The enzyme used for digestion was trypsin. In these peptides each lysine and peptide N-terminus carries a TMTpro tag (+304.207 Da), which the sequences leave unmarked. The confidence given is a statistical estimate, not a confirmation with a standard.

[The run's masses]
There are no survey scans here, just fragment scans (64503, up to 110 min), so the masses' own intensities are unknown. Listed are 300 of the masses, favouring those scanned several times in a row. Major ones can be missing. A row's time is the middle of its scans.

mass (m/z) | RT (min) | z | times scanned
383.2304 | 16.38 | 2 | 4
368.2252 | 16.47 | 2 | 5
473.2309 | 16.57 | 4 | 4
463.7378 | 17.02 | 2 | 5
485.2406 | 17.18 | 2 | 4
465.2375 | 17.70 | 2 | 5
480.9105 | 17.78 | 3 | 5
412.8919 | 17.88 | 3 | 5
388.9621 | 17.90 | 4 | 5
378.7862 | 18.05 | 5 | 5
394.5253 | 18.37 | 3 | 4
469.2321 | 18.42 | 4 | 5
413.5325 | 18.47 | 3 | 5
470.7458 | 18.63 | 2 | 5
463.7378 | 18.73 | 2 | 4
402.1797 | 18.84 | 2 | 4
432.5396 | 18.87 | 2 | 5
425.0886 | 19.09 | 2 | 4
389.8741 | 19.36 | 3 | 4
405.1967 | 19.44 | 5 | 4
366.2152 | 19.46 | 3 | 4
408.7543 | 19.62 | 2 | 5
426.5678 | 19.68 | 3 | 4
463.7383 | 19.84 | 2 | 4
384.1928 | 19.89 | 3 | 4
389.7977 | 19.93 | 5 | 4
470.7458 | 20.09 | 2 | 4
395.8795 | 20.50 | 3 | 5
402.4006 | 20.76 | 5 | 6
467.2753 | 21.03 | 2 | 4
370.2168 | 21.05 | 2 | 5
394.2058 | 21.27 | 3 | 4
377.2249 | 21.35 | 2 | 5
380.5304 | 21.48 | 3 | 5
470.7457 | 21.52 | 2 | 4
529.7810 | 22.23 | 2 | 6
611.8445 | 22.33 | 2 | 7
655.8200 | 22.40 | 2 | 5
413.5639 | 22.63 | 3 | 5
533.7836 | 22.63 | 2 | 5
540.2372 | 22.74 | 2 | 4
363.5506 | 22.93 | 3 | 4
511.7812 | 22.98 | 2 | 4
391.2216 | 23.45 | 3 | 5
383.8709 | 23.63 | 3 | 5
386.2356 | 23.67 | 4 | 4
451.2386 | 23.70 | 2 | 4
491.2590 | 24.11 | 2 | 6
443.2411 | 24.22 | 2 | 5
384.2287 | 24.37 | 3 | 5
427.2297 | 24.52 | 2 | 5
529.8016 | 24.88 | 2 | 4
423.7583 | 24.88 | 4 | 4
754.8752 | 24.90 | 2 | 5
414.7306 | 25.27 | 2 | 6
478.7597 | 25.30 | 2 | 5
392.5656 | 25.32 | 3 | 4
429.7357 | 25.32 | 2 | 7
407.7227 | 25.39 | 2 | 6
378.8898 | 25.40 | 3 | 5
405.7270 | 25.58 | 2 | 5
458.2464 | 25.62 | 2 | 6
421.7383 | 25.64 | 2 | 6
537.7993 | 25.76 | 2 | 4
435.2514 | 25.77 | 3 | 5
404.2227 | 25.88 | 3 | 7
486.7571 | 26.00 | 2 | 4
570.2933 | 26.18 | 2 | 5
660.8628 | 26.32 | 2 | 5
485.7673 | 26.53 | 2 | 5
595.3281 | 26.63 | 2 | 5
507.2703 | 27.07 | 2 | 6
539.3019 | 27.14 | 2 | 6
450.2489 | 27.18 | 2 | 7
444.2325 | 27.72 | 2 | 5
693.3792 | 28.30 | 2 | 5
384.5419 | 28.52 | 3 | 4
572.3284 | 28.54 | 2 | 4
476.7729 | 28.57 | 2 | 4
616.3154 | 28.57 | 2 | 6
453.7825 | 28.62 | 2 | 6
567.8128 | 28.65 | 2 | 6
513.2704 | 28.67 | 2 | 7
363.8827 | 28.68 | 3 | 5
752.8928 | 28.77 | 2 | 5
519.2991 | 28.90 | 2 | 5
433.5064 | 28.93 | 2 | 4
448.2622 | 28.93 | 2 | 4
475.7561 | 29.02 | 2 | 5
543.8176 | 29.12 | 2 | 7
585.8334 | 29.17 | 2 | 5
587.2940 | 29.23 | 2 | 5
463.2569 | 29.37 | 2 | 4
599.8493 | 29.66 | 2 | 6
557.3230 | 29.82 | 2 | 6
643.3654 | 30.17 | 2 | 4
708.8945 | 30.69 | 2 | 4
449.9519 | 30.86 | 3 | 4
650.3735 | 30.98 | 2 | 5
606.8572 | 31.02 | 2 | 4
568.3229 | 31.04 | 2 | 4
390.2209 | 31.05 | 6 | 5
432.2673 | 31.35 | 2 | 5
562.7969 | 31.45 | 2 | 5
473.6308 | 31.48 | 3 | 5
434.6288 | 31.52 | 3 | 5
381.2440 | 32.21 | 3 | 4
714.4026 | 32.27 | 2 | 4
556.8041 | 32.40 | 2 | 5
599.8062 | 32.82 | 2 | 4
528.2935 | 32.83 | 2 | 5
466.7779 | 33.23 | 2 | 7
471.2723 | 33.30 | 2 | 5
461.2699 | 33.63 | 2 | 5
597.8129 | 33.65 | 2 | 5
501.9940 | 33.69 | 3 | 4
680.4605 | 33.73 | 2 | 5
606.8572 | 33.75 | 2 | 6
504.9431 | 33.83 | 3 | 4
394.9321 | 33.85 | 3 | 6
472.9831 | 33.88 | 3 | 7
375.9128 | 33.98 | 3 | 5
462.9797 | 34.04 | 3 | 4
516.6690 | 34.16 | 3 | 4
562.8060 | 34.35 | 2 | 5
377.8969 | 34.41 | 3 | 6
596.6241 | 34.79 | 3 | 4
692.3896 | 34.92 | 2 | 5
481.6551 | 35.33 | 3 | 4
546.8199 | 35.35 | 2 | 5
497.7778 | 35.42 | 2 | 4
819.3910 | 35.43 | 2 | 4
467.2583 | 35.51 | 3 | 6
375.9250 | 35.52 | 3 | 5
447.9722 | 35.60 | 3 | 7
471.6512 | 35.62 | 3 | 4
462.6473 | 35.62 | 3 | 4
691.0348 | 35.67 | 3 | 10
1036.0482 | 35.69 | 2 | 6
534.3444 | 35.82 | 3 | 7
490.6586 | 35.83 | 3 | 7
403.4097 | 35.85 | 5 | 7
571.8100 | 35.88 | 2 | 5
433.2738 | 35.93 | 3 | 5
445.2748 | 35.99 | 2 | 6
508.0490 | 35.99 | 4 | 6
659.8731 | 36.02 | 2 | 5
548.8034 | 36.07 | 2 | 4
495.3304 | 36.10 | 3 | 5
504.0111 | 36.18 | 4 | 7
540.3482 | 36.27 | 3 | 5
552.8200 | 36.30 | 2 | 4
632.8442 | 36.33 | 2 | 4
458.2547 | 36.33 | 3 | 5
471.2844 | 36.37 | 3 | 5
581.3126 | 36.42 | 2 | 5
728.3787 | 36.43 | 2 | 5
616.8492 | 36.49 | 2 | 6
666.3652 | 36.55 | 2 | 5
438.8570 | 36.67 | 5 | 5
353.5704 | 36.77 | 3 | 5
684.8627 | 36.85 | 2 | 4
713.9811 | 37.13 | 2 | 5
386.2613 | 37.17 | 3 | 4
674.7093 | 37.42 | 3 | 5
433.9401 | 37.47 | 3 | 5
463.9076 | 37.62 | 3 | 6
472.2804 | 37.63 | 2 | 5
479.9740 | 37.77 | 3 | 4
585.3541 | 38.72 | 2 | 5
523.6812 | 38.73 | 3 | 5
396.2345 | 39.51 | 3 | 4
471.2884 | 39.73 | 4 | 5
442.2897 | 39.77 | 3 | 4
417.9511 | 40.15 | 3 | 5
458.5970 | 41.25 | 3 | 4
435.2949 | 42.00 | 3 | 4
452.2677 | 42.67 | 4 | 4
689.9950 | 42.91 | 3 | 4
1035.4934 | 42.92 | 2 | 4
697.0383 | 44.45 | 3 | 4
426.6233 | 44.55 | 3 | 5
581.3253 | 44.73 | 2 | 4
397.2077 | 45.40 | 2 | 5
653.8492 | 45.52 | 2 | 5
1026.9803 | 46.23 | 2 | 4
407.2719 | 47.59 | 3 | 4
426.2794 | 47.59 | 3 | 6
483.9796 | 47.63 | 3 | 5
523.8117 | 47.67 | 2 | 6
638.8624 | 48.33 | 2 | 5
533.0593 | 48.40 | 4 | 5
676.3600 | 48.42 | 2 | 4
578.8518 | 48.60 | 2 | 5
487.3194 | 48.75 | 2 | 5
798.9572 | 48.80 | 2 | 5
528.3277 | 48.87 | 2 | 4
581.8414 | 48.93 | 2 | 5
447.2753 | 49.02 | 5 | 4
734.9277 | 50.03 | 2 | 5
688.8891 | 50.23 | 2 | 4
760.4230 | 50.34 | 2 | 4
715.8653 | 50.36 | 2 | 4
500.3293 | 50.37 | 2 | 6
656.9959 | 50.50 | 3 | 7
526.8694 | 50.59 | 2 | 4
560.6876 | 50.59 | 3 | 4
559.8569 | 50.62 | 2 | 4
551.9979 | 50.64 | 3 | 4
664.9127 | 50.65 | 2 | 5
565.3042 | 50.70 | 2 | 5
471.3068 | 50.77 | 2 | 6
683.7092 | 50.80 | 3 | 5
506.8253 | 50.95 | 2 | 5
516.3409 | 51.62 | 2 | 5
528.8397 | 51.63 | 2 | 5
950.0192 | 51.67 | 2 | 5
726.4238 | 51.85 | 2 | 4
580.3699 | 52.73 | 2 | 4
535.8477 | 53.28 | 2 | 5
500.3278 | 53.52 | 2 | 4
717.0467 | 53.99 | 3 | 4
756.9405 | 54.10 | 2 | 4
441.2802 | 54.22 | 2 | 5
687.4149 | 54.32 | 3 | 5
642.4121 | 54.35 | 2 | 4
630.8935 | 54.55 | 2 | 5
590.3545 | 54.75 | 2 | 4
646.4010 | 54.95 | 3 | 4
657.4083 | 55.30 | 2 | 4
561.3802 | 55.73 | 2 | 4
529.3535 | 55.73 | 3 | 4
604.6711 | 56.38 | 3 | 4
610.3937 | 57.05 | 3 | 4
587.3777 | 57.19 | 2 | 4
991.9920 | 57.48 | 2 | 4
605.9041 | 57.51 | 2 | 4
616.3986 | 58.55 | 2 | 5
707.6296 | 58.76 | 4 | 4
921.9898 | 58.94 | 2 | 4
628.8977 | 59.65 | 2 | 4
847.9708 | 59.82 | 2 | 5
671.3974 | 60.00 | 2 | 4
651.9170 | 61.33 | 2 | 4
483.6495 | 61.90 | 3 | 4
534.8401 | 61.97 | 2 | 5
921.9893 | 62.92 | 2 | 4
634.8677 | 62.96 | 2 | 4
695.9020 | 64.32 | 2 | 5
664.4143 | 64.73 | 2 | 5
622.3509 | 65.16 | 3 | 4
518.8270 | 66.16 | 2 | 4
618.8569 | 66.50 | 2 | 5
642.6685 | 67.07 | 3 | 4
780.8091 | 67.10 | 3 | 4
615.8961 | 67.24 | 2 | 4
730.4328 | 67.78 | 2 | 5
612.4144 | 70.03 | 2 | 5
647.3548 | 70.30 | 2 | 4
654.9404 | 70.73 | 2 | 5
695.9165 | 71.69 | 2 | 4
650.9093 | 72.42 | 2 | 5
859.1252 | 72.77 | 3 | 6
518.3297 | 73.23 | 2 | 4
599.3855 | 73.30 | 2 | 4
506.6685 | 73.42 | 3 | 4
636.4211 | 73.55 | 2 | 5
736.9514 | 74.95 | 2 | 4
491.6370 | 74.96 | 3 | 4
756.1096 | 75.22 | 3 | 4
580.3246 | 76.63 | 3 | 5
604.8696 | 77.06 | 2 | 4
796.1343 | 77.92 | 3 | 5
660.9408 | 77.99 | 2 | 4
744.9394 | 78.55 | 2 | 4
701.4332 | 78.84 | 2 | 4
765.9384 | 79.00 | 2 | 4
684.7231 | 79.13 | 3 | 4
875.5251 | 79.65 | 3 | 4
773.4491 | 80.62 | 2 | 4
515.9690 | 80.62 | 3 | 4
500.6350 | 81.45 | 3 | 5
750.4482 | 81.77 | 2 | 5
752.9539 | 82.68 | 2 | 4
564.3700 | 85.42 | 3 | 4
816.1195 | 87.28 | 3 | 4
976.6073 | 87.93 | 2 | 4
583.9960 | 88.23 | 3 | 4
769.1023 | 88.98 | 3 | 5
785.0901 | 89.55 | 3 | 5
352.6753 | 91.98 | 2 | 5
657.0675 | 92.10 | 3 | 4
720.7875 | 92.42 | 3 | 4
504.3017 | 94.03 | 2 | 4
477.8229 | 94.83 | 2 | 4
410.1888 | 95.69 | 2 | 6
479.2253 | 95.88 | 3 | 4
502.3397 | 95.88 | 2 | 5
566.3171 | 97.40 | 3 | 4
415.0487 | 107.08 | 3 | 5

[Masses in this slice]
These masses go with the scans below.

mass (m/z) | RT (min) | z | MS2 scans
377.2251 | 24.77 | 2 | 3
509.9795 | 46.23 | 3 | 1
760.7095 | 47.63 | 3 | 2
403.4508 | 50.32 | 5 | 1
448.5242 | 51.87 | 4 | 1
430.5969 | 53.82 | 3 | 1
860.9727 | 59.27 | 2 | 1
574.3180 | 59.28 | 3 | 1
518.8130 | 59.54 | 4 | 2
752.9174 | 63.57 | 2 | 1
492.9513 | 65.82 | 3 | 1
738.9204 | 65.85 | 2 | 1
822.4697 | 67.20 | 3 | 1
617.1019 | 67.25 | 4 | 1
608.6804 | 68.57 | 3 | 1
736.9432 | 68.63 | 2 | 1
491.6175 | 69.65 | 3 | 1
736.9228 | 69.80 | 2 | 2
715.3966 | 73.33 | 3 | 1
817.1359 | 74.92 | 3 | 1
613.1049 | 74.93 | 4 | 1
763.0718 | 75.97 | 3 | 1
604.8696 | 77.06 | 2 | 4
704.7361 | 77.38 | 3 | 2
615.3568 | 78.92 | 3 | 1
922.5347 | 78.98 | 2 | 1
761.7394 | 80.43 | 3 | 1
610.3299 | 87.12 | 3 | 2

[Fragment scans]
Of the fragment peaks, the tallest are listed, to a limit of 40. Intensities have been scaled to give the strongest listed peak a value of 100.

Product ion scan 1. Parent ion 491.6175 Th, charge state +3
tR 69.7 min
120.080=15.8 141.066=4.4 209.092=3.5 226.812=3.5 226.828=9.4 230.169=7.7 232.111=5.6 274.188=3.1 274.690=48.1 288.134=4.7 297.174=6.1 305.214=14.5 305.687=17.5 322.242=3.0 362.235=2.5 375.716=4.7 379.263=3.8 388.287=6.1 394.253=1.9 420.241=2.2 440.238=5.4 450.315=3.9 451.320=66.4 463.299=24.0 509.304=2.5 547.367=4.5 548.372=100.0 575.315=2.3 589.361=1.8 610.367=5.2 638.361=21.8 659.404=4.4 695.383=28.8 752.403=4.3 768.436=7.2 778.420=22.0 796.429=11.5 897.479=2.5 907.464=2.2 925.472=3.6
Best match: WFGTEPK
How sure: 98%
What each peak is:
  120.080 imm F
  274.690 y2^2+
  305.214 cleaved tag
  451.320 y1
  463.299 a1
  548.372 y2
  610.367 a2
  638.361 b2
  659.404 y3-H2O
  695.383 b3
  768.436 a4
  778.420 b4-H2O
  796.429 b4
  897.479 a5
  907.464 b5-H2O
  925.472 b5

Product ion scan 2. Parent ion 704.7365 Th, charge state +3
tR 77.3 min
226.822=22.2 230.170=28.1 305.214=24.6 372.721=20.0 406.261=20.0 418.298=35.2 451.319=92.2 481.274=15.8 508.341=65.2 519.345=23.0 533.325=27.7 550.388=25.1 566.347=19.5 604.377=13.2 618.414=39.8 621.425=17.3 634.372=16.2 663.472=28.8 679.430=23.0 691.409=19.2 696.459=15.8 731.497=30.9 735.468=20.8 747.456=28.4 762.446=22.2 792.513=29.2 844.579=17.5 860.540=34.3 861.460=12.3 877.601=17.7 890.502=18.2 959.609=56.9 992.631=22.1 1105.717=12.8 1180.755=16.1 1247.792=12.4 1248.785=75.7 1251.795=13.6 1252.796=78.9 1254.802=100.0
Best match: LWSAQASSEINLGK
How sure: 99%
What each peak is:
  305.214 cleaved tag
  418.298 b1
  451.319 y1
  508.341 y2
  604.377 b2
  621.425 y3
  691.409 b3
  735.468 y4
  762.446 b4
  890.502 b5

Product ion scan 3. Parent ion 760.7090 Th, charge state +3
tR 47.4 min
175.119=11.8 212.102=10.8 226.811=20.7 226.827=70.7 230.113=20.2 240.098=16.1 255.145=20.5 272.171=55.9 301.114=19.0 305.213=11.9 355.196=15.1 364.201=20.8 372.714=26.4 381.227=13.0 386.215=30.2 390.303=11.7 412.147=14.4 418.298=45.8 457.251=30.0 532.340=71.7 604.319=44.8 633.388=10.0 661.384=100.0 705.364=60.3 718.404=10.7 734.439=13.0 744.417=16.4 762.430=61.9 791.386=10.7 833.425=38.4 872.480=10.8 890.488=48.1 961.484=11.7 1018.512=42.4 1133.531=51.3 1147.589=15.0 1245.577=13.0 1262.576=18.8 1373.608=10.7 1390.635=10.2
Best match: LNETQQEN[+0.9840]GQQTFANPR
How sure: 99%
What each peak is:
  175.119 y1
  212.102 NP internal
  230.113 TQ internal
  255.145 y2-NH3
  272.171 y2
  301.114 N[+0.9840]GQ internal
  305.213 cleaved tag
  386.215 y3
  390.303 a1
  418.298 b1
  457.251 y4
  532.340 b2
  604.319 y5
  633.388 a3
  661.384 b3
  705.364 y6
  734.439 a4
  744.417 b4-H2O
  762.430 b4
  833.425 y7
  872.480 b5-H2O
  890.488 b5
  961.484 y8
  1018.512 y9
  1133.531 y10
  1147.589 b7
  1262.576 y11
  1373.608 y12-NH3
  1390.635 y12

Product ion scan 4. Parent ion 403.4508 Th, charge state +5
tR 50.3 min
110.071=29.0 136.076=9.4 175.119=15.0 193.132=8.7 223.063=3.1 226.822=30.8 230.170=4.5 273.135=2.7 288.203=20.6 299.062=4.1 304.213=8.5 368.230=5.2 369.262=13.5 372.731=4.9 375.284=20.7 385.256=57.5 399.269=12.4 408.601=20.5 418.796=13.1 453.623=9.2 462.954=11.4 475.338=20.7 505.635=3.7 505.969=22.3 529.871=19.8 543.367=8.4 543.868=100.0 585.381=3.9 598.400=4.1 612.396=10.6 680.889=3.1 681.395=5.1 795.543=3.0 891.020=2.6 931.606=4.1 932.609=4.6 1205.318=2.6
Best match: KVIHHYEIPLR
How sure: 99%
What each peak is:
  110.071 imm H
  136.076 imm Y
  175.119 y1
  193.132 y3^2+
  288.203 y2
  368.230 y3-NH3
  369.262 b1^2+
  385.256 y3
  408.601 b5^3+
  418.796 b2^2+
  462.954 b6^3+
  475.338 b3^2+
  505.969 b7^3+
  543.868 b4^2+
  612.396 b5^2+

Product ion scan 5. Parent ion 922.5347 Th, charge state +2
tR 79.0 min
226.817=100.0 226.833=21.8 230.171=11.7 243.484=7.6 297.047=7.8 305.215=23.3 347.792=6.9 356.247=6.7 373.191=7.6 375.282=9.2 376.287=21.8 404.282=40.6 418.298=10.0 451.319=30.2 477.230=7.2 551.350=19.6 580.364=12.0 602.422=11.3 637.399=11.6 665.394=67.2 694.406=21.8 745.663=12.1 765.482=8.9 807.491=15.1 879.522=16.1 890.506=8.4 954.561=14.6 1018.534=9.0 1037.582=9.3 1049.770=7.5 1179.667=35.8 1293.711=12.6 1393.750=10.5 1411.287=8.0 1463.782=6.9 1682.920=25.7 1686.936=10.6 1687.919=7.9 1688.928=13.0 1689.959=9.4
Best match: VFNPQFLNEK
How sure: 99%
What each peak is:
  305.215 cleaved tag
  376.287 a1
  404.282 b1
  451.319 y1
  551.350 b2
  580.364 y2
  637.399 a3
  665.394 b3
  694.406 y3
  807.491 y4
  890.506 b5
  954.561 y5
  1037.582 b6
  1179.667 y7
  1293.711 y8
  1393.750 b9

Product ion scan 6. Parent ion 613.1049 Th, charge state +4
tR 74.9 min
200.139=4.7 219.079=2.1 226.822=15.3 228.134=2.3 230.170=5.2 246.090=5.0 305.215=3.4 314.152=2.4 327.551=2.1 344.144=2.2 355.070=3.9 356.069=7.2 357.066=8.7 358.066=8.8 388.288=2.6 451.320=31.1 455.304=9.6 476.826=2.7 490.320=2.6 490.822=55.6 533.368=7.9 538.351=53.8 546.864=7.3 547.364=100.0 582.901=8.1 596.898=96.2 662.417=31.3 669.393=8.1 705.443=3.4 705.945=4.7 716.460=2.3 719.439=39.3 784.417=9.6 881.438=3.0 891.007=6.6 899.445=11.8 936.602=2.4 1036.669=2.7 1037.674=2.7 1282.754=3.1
Best match: KTAALVMNIDDMSK
How sure: 99%
What each peak is:
  200.139 NI-CO internal
  219.079 MS internal
  228.134 NI internal
  246.090 MN internal
  305.215 cleaved tag
  344.144 IDD internal
  451.320 y1
  455.304 b3^2+
  490.822 b4^2+
  538.351 y2
  547.364 b5^2+
  596.898 b6^2+
  662.417 b7^2+
  669.393 y3
  719.439 b8^2+
  784.417 y4
  881.438 y5-H2O
  891.007 b11^2+
  899.445 y5

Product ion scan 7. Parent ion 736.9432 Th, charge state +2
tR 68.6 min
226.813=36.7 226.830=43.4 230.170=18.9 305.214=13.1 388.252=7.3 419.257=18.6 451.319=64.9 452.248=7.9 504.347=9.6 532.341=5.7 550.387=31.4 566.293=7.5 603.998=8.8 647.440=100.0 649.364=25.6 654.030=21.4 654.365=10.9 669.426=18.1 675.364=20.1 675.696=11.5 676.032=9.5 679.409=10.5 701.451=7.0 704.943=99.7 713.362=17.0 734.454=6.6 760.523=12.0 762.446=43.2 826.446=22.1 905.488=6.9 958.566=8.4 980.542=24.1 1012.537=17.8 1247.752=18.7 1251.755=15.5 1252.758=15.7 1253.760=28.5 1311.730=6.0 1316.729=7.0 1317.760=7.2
Best match: M[+15.9949]NFLPVK
How sure: 99%
What each peak is:
  305.214 cleaved tag
  451.319 y1
  452.248 b1
  550.387 y2
  566.293 b2
  647.440 y3
  649.364 b3-CH4SO
  704.943 precursor-CH4SO^2+
  713.362 b3
  760.523 y4
  762.446 b4-CH4SO
  826.446 b4
  905.488 b5-H2O
  958.566 b6-CH4SO

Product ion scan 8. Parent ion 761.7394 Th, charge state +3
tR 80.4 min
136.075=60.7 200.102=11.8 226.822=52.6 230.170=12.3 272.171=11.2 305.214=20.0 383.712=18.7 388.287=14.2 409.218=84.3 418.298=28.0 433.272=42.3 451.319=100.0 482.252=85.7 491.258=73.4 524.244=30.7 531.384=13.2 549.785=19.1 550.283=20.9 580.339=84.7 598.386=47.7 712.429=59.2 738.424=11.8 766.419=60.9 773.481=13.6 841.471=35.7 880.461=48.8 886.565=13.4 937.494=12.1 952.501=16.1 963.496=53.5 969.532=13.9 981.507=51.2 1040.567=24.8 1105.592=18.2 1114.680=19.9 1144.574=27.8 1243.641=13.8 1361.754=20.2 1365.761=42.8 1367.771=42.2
Best match: QFWNTYVAQENFK
How sure: 99%
What each peak is:
  136.075 imm Y
  200.102 AQ internal
  305.214 cleaved tag
  433.272 b1
  451.319 y1
  580.339 b2
  598.386 y2
  712.429 y3
  738.424 a3
  766.419 b3
  841.471 y4
  880.461 b4
  952.501 y5-NH3
  963.496 b5-H2O
  969.532 y5
  981.507 b5
  1040.567 y6
  1144.574 b6
  1243.641 b7

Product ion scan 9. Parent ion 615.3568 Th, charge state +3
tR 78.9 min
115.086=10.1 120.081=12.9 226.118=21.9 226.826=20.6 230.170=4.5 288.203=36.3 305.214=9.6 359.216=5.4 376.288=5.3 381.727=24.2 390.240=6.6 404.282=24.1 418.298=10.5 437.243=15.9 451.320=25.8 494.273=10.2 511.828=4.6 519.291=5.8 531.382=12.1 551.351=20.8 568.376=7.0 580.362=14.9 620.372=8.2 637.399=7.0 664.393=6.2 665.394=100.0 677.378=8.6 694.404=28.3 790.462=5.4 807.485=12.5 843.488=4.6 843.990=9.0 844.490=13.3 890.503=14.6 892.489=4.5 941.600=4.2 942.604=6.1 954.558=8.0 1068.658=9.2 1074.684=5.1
Same neutral mass as scan 5, in a different charge state and at about the same time. Shared peaks include that scan's b2, b3, b5, y1, y2, y3, y4 and y5.
Best match: VFNPQFLNEK
How sure: 99%
What each peak is:
  120.081 imm F
  226.118 PQ internal
  305.214 cleaved tag
  376.288 a1
  404.282 b1
  451.320 y1
  551.351 b2
  580.362 y2
  637.399 a3
  665.394 b3
  677.378 y3-NH3
  694.404 y3
  790.462 y4-NH3
  807.485 y4
  890.503 b5
  954.558 y5

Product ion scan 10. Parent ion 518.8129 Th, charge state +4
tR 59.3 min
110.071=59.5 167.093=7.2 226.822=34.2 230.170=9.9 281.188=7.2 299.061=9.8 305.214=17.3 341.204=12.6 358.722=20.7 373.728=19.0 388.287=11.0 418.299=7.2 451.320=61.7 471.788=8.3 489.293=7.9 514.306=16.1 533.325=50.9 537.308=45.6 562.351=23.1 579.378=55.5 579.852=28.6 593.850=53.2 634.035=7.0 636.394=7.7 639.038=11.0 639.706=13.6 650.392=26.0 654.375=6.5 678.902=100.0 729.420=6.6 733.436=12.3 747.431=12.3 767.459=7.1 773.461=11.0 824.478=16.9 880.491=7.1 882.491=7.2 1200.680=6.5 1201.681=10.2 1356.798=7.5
Best match: LDGRPVMIIGHQK
How sure: 99%
What each peak is:
  110.071 imm H
  305.214 cleaved tag
  358.722 y3^2+
  373.728 b4^2+
  418.299 b1
  451.320 y1
  471.788 b6^2+
  514.306 precursor-H2O^4+
  533.325 b2
  537.308 b7^2+
  562.351 a3
  579.378 y2
  593.850 b8^2+
  650.392 b9^2+
  678.902 b10^2+
  729.420 b4-NH3
  733.436 y10-NH3^2+
  747.431 b11^2+
  773.461 y4
  1356.798 b10

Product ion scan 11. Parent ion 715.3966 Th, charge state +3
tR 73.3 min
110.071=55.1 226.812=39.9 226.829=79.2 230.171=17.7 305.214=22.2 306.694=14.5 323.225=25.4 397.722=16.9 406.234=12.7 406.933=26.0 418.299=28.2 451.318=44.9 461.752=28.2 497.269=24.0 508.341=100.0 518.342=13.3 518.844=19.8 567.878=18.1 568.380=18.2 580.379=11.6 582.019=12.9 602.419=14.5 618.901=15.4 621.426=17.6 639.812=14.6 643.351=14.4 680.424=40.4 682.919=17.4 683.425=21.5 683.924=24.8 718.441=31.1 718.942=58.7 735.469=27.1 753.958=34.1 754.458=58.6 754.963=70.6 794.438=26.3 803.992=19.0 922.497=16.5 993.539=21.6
Relative to scan 2, the neutral mass is about 31.98 Da heavier. The peaks in common include scan 2's b1, y1, y2, y3 and y4. Shifted by that mass: that scan's b4 to 794.438, b5 to 922.497.
Best match: LW[+31.9898]SAQASSEINLGK
How sure: 85%
Could also be: other - 15%
What each peak is:
  305.214 cleaved tag
  418.299 b1
  451.318 y1
  508.341 y2
  621.426 y3
  718.441 y4-NH3
  735.469 y4
  794.438 b4
  922.497 b5
  993.539 b6

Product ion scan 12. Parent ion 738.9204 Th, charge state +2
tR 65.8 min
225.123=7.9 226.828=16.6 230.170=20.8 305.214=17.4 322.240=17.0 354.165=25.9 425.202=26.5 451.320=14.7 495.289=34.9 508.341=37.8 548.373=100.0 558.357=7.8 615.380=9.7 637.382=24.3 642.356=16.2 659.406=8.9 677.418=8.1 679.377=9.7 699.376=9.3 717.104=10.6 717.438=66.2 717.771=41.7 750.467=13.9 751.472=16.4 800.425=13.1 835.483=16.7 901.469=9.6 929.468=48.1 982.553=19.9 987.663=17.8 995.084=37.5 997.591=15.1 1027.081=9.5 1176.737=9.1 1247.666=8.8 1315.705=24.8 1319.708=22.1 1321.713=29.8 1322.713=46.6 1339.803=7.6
Relative to scan 1, this peptide measures about 4.00 Da heavier. Shared peaks include scan 1's y1 and y2. Moved by the same mass: that scan's b2 to 642.356, b3 to 699.376, b4 to 800.425, b5 to 929.468.
Best match: W[+3.9949]FGTEPK
How sure: 90%
What each peak is:
  305.214 cleaved tag
  451.320 y1
  495.289 b1
  548.373 y2
  642.356 b2
  659.406 y3-H2O
  677.418 y3
  699.376 b3
  800.425 b4
  835.483 y5
  901.469 a5
  929.468 b5
  982.553 y6

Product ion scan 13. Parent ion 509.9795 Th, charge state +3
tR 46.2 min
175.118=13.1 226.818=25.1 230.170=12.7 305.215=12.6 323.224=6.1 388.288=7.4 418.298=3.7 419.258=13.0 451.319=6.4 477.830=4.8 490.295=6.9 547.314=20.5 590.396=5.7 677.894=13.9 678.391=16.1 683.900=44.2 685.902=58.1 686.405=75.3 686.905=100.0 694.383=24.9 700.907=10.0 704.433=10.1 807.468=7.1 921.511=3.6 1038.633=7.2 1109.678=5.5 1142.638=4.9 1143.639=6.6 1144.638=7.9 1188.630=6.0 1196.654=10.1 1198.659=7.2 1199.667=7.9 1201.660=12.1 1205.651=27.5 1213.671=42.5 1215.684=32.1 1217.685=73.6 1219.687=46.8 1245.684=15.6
Best match: NAGFINKR
How sure: 90%
What each peak is:
  175.118 y1
  305.215 cleaved tag
  419.258 b1
  490.295 b2
  547.314 b3
  590.396 y2-NH3
  694.383 b4
  704.433 y3-NH3
  807.468 b5
  921.511 b6
  1038.633 y6
  1109.678 y7

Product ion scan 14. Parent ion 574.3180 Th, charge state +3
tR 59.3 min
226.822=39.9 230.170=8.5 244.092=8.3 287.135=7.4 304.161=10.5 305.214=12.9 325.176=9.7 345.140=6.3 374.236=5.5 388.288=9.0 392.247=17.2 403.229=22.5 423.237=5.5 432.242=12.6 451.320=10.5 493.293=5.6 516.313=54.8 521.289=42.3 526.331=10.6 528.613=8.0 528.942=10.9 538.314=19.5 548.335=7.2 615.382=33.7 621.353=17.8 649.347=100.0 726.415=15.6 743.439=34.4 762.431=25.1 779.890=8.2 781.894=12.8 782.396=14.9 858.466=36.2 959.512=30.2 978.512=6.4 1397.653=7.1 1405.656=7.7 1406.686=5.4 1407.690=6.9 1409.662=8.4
Best match: SEQLTDQVLVER
How sure: 99%
What each peak is:
  244.092 DQ internal
  287.135 y2-NH3
  304.161 y2
  305.214 cleaved tag
  345.140 TDQ internal
  392.247 b1
  403.229 y3
  493.293 a2
  516.313 y4
  521.289 b2
  615.382 y5
  621.353 a3
  649.347 b3
  726.415 y6-NH3
  743.439 y6
  762.431 b4
  858.466 y7
  959.512 y8
  978.512 b6

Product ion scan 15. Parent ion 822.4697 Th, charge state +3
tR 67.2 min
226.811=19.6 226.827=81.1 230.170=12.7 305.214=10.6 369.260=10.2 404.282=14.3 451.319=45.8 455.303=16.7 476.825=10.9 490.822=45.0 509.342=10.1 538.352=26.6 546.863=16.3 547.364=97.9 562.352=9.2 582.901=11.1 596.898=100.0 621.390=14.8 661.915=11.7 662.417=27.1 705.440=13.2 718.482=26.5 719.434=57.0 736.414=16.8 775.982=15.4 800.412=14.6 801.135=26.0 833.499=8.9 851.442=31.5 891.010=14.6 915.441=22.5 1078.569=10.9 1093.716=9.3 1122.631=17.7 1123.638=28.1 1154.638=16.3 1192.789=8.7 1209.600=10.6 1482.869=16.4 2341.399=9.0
Relative to scan 6, the neutral mass is about 16.00 Da heavier. Shared peaks include scan 6's b4^2+, b5^2+, b6^2+, b7^2+, b8^2+, b11^2+, y1 and y2. Shifted by that mass: scan 6's y4 to 800.412, y5 to 915.441.
Best match: KTAALVMNIDDM[+15.9949]SK
How sure: 99%
What each peak is:
  305.214 cleaved tag
  369.260 b1^2+
  451.319 y1
  455.303 b3^2+
  490.822 b4^2+
  538.352 y2
  547.364 b5^2+
  596.898 b6^2+
  621.390 y3-CH4SO
  662.417 b7^2+
  719.434 b8^2+
  736.414 y4-CH4SO
  775.982 b9^2+
  800.412 y4
  801.135 precursor-CH4SO^3+
  833.499 b10^2+
  851.442 y5-CH4SO
  891.010 b11^2+
  915.441 y5
  1078.569 y7-CH4SO
  1093.716 b5
  1192.789 b6

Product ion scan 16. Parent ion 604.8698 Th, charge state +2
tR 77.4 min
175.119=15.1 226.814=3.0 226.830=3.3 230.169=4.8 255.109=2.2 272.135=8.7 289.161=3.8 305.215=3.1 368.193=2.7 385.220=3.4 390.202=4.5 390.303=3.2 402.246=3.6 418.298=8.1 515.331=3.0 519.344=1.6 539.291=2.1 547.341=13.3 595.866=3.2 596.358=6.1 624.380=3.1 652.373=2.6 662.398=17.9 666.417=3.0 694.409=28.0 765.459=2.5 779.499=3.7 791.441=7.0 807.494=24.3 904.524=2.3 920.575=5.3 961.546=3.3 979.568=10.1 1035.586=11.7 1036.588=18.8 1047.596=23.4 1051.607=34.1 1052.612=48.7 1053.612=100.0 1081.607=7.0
Best match: LEFIINR
How sure: 99%
What each peak is:
  175.119 y1
  272.135 y2-NH3
  289.161 y2
  305.215 cleaved tag
  385.220 y3-NH3
  390.202 EFI internal
  390.303 a1
  402.246 y3
  418.298 b1
  515.331 y4
  519.344 a2
  547.341 b2
  595.866 precursor-H2O^2+
  596.358 precursor-NH3^2+
  662.398 y5
  666.417 a3
  694.409 b3
  779.499 a4
  791.441 y6
  807.494 b4
  920.575 b5

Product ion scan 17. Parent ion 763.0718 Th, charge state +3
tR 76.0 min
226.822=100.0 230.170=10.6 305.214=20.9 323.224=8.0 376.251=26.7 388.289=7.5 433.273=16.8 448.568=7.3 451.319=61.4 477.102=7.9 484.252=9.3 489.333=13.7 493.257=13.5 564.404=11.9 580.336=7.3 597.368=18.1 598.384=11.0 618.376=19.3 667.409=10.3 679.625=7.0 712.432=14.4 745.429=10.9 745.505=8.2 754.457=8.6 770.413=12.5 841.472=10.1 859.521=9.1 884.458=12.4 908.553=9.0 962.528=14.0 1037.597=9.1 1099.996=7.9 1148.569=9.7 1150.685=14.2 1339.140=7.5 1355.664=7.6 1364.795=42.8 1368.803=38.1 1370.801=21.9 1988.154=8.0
Compared with scan 8, the neutral mass is about 4.00 Da heavier. Shared peaks include that scan's b1, b2, y1, y2, y3 and y4. Moved by the same mass: scan 8's b3 to 770.413, b4 to 884.458, b6 to 1148.569.
Best match: QFW[+3.9949]NTYVAQENFK
How sure: 90%
What each peak is:
  305.214 cleaved tag
  433.273 b1
  451.319 y1
  580.336 b2
  598.384 y2
  712.432 y3
  770.413 b3
  841.472 y4
  884.458 b4
  1148.569 b6

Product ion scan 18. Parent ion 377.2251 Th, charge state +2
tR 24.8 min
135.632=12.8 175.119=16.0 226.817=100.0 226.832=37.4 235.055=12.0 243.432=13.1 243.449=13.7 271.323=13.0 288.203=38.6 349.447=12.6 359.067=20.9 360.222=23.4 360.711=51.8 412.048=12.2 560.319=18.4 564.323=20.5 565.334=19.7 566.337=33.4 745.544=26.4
Best match: unassigned

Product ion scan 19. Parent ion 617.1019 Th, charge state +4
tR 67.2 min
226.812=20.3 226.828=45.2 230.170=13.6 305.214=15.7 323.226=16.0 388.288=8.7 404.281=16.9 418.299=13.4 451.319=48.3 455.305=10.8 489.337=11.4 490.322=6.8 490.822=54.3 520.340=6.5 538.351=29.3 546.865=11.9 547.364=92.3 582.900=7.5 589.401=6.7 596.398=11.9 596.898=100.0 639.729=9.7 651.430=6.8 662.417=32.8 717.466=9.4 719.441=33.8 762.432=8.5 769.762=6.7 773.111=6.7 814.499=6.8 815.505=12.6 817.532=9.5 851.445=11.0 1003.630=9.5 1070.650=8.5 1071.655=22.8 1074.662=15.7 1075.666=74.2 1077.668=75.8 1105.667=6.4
The same neutral mass as scan 15, in a different charge state and at about the same time. Shared peaks include scan 15's b3^2+, b4^2+, b5^2+, b6^2+, b7^2+, b8^2+, y1 and y2.
Best match: KTAALVMNIDDM[+15.9949]SK
How sure: 99%
What each peak is:
  305.214 cleaved tag
  451.319 y1
  455.305 b3^2+
  490.822 b4^2+
  520.340 y2-H2O
  538.351 y2
  547.364 b5^2+
  596.898 b6^2+
  662.417 b7^2+
  719.441 b8^2+
  851.445 y5-CH4SO

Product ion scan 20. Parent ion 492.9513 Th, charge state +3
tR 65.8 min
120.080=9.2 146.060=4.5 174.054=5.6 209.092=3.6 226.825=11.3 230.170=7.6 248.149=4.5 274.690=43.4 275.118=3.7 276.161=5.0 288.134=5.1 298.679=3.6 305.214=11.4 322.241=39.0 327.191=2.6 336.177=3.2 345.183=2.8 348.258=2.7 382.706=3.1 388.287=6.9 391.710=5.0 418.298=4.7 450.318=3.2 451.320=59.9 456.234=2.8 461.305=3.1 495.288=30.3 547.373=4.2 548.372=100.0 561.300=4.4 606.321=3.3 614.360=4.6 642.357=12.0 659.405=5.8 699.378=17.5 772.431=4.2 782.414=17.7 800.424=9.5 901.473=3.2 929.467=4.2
The same neutral mass as scan 12, at another charge and at about the same time. Recurring here: that scan's b1, b2, b3, b4, b5, y1 and y2.
Best match: W[+3.9949]FGTEPK
How sure: 90%
What each peak is:
  120.080 imm F
  274.690 y2^2+
  305.214 cleaved tag
  451.320 y1
  495.288 b1
  548.372 y2
  614.360 a2
  642.357 b2
  659.405 y3-H2O
  699.378 b3
  772.431 a4
  782.414 b4-H2O
  800.424 b4
  901.473 a5
  929.467 b5

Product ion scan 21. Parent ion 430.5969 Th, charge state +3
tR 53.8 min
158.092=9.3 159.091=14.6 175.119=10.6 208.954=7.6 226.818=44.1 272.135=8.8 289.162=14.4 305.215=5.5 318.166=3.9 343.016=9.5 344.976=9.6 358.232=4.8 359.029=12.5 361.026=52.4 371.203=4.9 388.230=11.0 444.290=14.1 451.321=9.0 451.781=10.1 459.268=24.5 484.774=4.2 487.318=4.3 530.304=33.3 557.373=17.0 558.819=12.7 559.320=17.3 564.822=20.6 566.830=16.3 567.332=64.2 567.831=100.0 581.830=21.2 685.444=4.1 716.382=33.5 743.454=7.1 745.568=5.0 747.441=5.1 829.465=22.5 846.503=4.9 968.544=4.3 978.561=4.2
Best match: RIWAAVGGR
How sure: 50%
Could also be: RLWAAVGGR - 50%
What each peak is under the best match:
  158.092 y1-NH3
  159.091 imm W
  175.119 y1
  272.135 y3-NH3
  289.162 y3
  305.215 cleaved tag
  371.203 y4-NH3
  388.230 y4
  451.781 b5^2+
  459.268 y5
  530.304 y6
  557.373 b2-NH3
  716.382 y7
  743.454 b3-NH3
  829.465 y8

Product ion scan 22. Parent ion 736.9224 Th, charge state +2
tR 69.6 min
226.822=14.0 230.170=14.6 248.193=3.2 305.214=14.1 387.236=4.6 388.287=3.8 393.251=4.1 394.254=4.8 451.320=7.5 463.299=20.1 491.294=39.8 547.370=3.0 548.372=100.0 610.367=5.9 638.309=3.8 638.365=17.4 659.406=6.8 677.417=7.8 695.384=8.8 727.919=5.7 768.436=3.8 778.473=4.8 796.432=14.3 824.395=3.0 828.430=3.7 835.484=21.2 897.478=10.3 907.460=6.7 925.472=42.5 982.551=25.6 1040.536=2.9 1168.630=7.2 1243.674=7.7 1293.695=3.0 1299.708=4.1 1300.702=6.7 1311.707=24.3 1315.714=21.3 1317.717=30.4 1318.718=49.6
Same neutral mass as scan 1, in a different charge state and at about the same time. Shared peaks include that scan's b2, b3, b4, b5, y1 and y2.
Best match: WFGTEPK
How sure: 99%
What each peak is:
  305.214 cleaved tag
  451.320 y1
  463.299 a1
  491.294 b1
  548.372 y2
  610.367 a2
  638.365 b2
  659.406 y3-H2O
  677.417 y3
  695.384 b3
  727.919 precursor-H2O^2+
  768.436 a4
  796.432 b4
  835.484 y5
  897.478 a5
  907.460 b5-H2O
  925.472 b5
  982.551 y6

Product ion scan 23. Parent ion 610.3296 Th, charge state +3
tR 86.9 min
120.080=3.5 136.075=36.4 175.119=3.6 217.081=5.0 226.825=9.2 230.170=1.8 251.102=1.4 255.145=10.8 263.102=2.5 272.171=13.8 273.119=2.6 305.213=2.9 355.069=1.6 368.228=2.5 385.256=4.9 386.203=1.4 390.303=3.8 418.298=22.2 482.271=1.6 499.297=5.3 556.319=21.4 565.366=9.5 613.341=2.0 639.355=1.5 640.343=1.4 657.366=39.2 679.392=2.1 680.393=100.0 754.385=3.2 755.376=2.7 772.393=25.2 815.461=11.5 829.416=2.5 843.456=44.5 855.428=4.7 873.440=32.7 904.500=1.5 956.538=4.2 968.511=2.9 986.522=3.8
Best match: LFDYLTDTGNLPR
How sure: 99%
What each peak is:
  120.080 imm F
  136.075 imm Y
  175.119 y1
  217.081 TD internal
  255.145 y2-NH3
  263.102 FD internal
  272.171 y2
  273.119 TGN internal
  305.213 cleaved tag
  368.228 y3-NH3
  385.256 y3
  386.203 TGNL internal
  390.303 a1
  418.298 b1
  482.271 y4-NH3
  499.297 y4
  556.319 y5
  565.366 b2
  639.355 y6-H2O
  640.343 y6-NH3
  657.366 y6
  680.393 b3
  754.385 y7-H2O
  772.393 y7
  815.461 a4
  843.456 b4
  855.428 y8-H2O
  873.440 y8
  956.538 b5
  968.511 y9-H2O
  986.522 y9

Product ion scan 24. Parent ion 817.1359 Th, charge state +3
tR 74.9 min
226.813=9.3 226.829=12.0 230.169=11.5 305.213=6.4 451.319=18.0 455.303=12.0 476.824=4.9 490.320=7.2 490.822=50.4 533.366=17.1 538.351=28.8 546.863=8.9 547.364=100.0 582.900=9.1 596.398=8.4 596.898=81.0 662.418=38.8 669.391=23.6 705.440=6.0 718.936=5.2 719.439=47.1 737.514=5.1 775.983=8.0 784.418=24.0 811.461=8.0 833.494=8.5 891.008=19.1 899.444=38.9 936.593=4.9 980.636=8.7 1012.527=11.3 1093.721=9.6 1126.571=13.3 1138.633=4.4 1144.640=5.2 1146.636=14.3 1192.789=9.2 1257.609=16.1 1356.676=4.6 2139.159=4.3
Same neutral mass as scan 6, in a different charge state and at about the same time. Recurring here: that scan's b7^2+, b8^2+, b11^2+, y1, y2, y3, y4 and y5.
Best match: KTAALVMNIDDMSK
How sure: 99%
What each peak is:
  305.213 cleaved tag
  451.319 y1
  455.303 b3^2+
  490.822 b4^2+
  538.351 y2
  547.364 b5^2+
  596.898 b6^2+
  662.418 b7^2+
  669.391 y3
  719.439 b8^2+
  737.514 b1
  775.983 b9^2+
  784.418 y4
  811.461 precursor-NH3^3+
  833.494 b10^2+
  891.008 b11^2+
  899.444 y5
  980.636 b4
  1012.527 y6
  1093.721 b5
  1126.571 y7
  1192.789 b6
  1257.609 y8
  1356.676 y9

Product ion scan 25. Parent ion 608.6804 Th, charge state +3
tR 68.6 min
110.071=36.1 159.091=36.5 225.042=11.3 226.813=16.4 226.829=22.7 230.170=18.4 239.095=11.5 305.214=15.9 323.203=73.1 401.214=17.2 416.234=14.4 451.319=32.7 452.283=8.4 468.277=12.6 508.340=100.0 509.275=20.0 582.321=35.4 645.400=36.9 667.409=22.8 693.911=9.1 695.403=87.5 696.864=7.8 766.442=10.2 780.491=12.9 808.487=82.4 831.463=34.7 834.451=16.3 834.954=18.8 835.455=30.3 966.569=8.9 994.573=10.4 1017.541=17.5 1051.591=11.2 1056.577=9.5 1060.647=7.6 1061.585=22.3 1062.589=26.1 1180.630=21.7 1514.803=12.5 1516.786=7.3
Best match: not identified

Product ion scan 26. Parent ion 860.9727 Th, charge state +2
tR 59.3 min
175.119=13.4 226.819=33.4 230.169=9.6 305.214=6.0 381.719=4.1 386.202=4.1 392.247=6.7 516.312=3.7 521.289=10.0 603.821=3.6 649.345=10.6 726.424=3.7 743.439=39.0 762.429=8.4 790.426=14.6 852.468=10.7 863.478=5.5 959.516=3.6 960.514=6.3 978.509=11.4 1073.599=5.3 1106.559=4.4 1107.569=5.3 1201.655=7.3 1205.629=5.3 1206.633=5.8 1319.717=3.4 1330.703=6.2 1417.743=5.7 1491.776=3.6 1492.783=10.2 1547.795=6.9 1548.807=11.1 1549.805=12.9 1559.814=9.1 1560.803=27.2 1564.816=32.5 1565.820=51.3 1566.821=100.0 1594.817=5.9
The same neutral mass as scan 14, at another charge and at about the same time. Recurring here: scan 14's b1, b2, b3, b4, b6, y4, y6 and y8.
Best match: SEQLTDQVLVER
How sure: 99%
What each peak is:
  175.119 y1
  305.214 cleaved tag
  386.202 y3-NH3
  392.247 b1
  516.312 y4
  521.289 b2
  649.345 b3
  743.439 y6
  762.429 b4
  863.478 b5
  959.516 y8
  978.509 b6
  1106.559 b7
  1107.569 b7 13C
  1205.629 b8
  1206.633 b8 13C

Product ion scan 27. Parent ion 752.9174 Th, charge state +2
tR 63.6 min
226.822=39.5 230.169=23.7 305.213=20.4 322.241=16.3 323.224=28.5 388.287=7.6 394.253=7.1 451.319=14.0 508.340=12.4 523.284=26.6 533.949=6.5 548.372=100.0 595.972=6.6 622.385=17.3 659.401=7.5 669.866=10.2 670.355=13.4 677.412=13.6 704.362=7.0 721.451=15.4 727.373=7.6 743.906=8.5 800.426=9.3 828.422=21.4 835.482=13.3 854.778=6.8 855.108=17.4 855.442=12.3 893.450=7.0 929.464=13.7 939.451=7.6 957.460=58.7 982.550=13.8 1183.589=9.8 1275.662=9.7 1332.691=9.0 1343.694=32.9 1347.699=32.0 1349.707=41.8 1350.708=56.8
Relative to scan 1, this peptide measures about 31.99 Da heavier. Recurring here: that scan's y1 and y2. Shifted by that mass: that scan's b2 to 670.355, b3 to 727.373, b4 to 828.422, b5 to 957.460.
Best match: W[+31.9898]FGTEPK
How sure: 90%
What each peak is:
  305.213 cleaved tag
  451.319 y1
  523.284 b1
  548.372 y2
  659.401 y3-H2O
  670.355 b2
  677.412 y3
  727.373 b3
  743.906 precursor-H2O^2+
  800.426 a4
  828.422 b4
  835.482 y5
  929.464 a5
  939.451 b5-H2O
  957.460 b5
  982.550 y6

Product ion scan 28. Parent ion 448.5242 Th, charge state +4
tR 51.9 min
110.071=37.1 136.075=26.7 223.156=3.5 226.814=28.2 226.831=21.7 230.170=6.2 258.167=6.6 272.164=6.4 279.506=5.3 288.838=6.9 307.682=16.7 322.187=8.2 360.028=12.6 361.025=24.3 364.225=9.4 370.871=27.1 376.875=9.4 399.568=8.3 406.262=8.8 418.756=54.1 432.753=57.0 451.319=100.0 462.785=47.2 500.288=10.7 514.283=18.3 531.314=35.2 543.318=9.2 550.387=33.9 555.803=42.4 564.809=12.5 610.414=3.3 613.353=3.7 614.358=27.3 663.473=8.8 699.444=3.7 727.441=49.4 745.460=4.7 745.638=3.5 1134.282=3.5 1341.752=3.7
Best match: THALHYTLVK
How sure: 99%
What each peak is:
  110.071 imm H
  136.075 imm Y
  272.164 b2^2+
  288.838 b5^3+
  307.682 b3^2+
  322.187 HAL internal
  364.225 b4^2+
  376.875 b7^3+
  406.262 b1
  432.753 b5^2+
  451.319 y1
  514.283 b6^2+
  543.318 b2
  550.387 y2
  555.803 b7-H2O^2+
  564.809 b7^2+
  614.358 b3
  663.473 y3
  699.444 a4
  727.441 b4

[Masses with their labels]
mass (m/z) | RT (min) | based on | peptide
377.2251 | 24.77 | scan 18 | unknown
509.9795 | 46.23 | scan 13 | NAGFINKR
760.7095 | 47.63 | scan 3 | LNETQQEN[+0.9840]GQQTFANPR
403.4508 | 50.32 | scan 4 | KVIHHYEIPLR
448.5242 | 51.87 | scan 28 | THALHYTLVK
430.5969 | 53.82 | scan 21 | RIWAAVGGR (I or L uncertain)
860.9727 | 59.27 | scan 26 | SEQLTDQVLVER
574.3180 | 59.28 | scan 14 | SEQLTDQVLVER
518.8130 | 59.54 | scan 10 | LDGRPVMIIGHQK
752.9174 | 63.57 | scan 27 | W[+31.9898]FGTEPK
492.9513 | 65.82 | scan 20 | W[+3.9949]FGTEPK
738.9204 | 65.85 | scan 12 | W[+3.9949]FGTEPK
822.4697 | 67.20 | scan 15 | KTAALVMNIDDM[+15.9949]SK
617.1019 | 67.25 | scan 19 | KTAALVMNIDDM[+15.9949]SK
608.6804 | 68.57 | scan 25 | unknown
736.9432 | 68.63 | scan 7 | M[+15.9949]NFLPVK
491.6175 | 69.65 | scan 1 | WFGTEPK
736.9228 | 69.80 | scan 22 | WFGTEPK
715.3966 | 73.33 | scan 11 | LW[+31.9898]SAQASSEINLGK
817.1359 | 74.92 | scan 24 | KTAALVMNIDDMSK
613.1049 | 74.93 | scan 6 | KTAALVMNIDDMSK
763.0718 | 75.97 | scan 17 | QFW[+3.9949]NTYVAQENFK
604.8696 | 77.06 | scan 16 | LEFIINR
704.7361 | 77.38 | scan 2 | LWSAQASSEINLGK
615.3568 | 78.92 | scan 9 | VFNPQFLNEK
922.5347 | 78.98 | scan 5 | VFNPQFLNEK
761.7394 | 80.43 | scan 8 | QFWNTYVAQENFK
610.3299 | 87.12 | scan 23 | LFDYLTDTGNLPR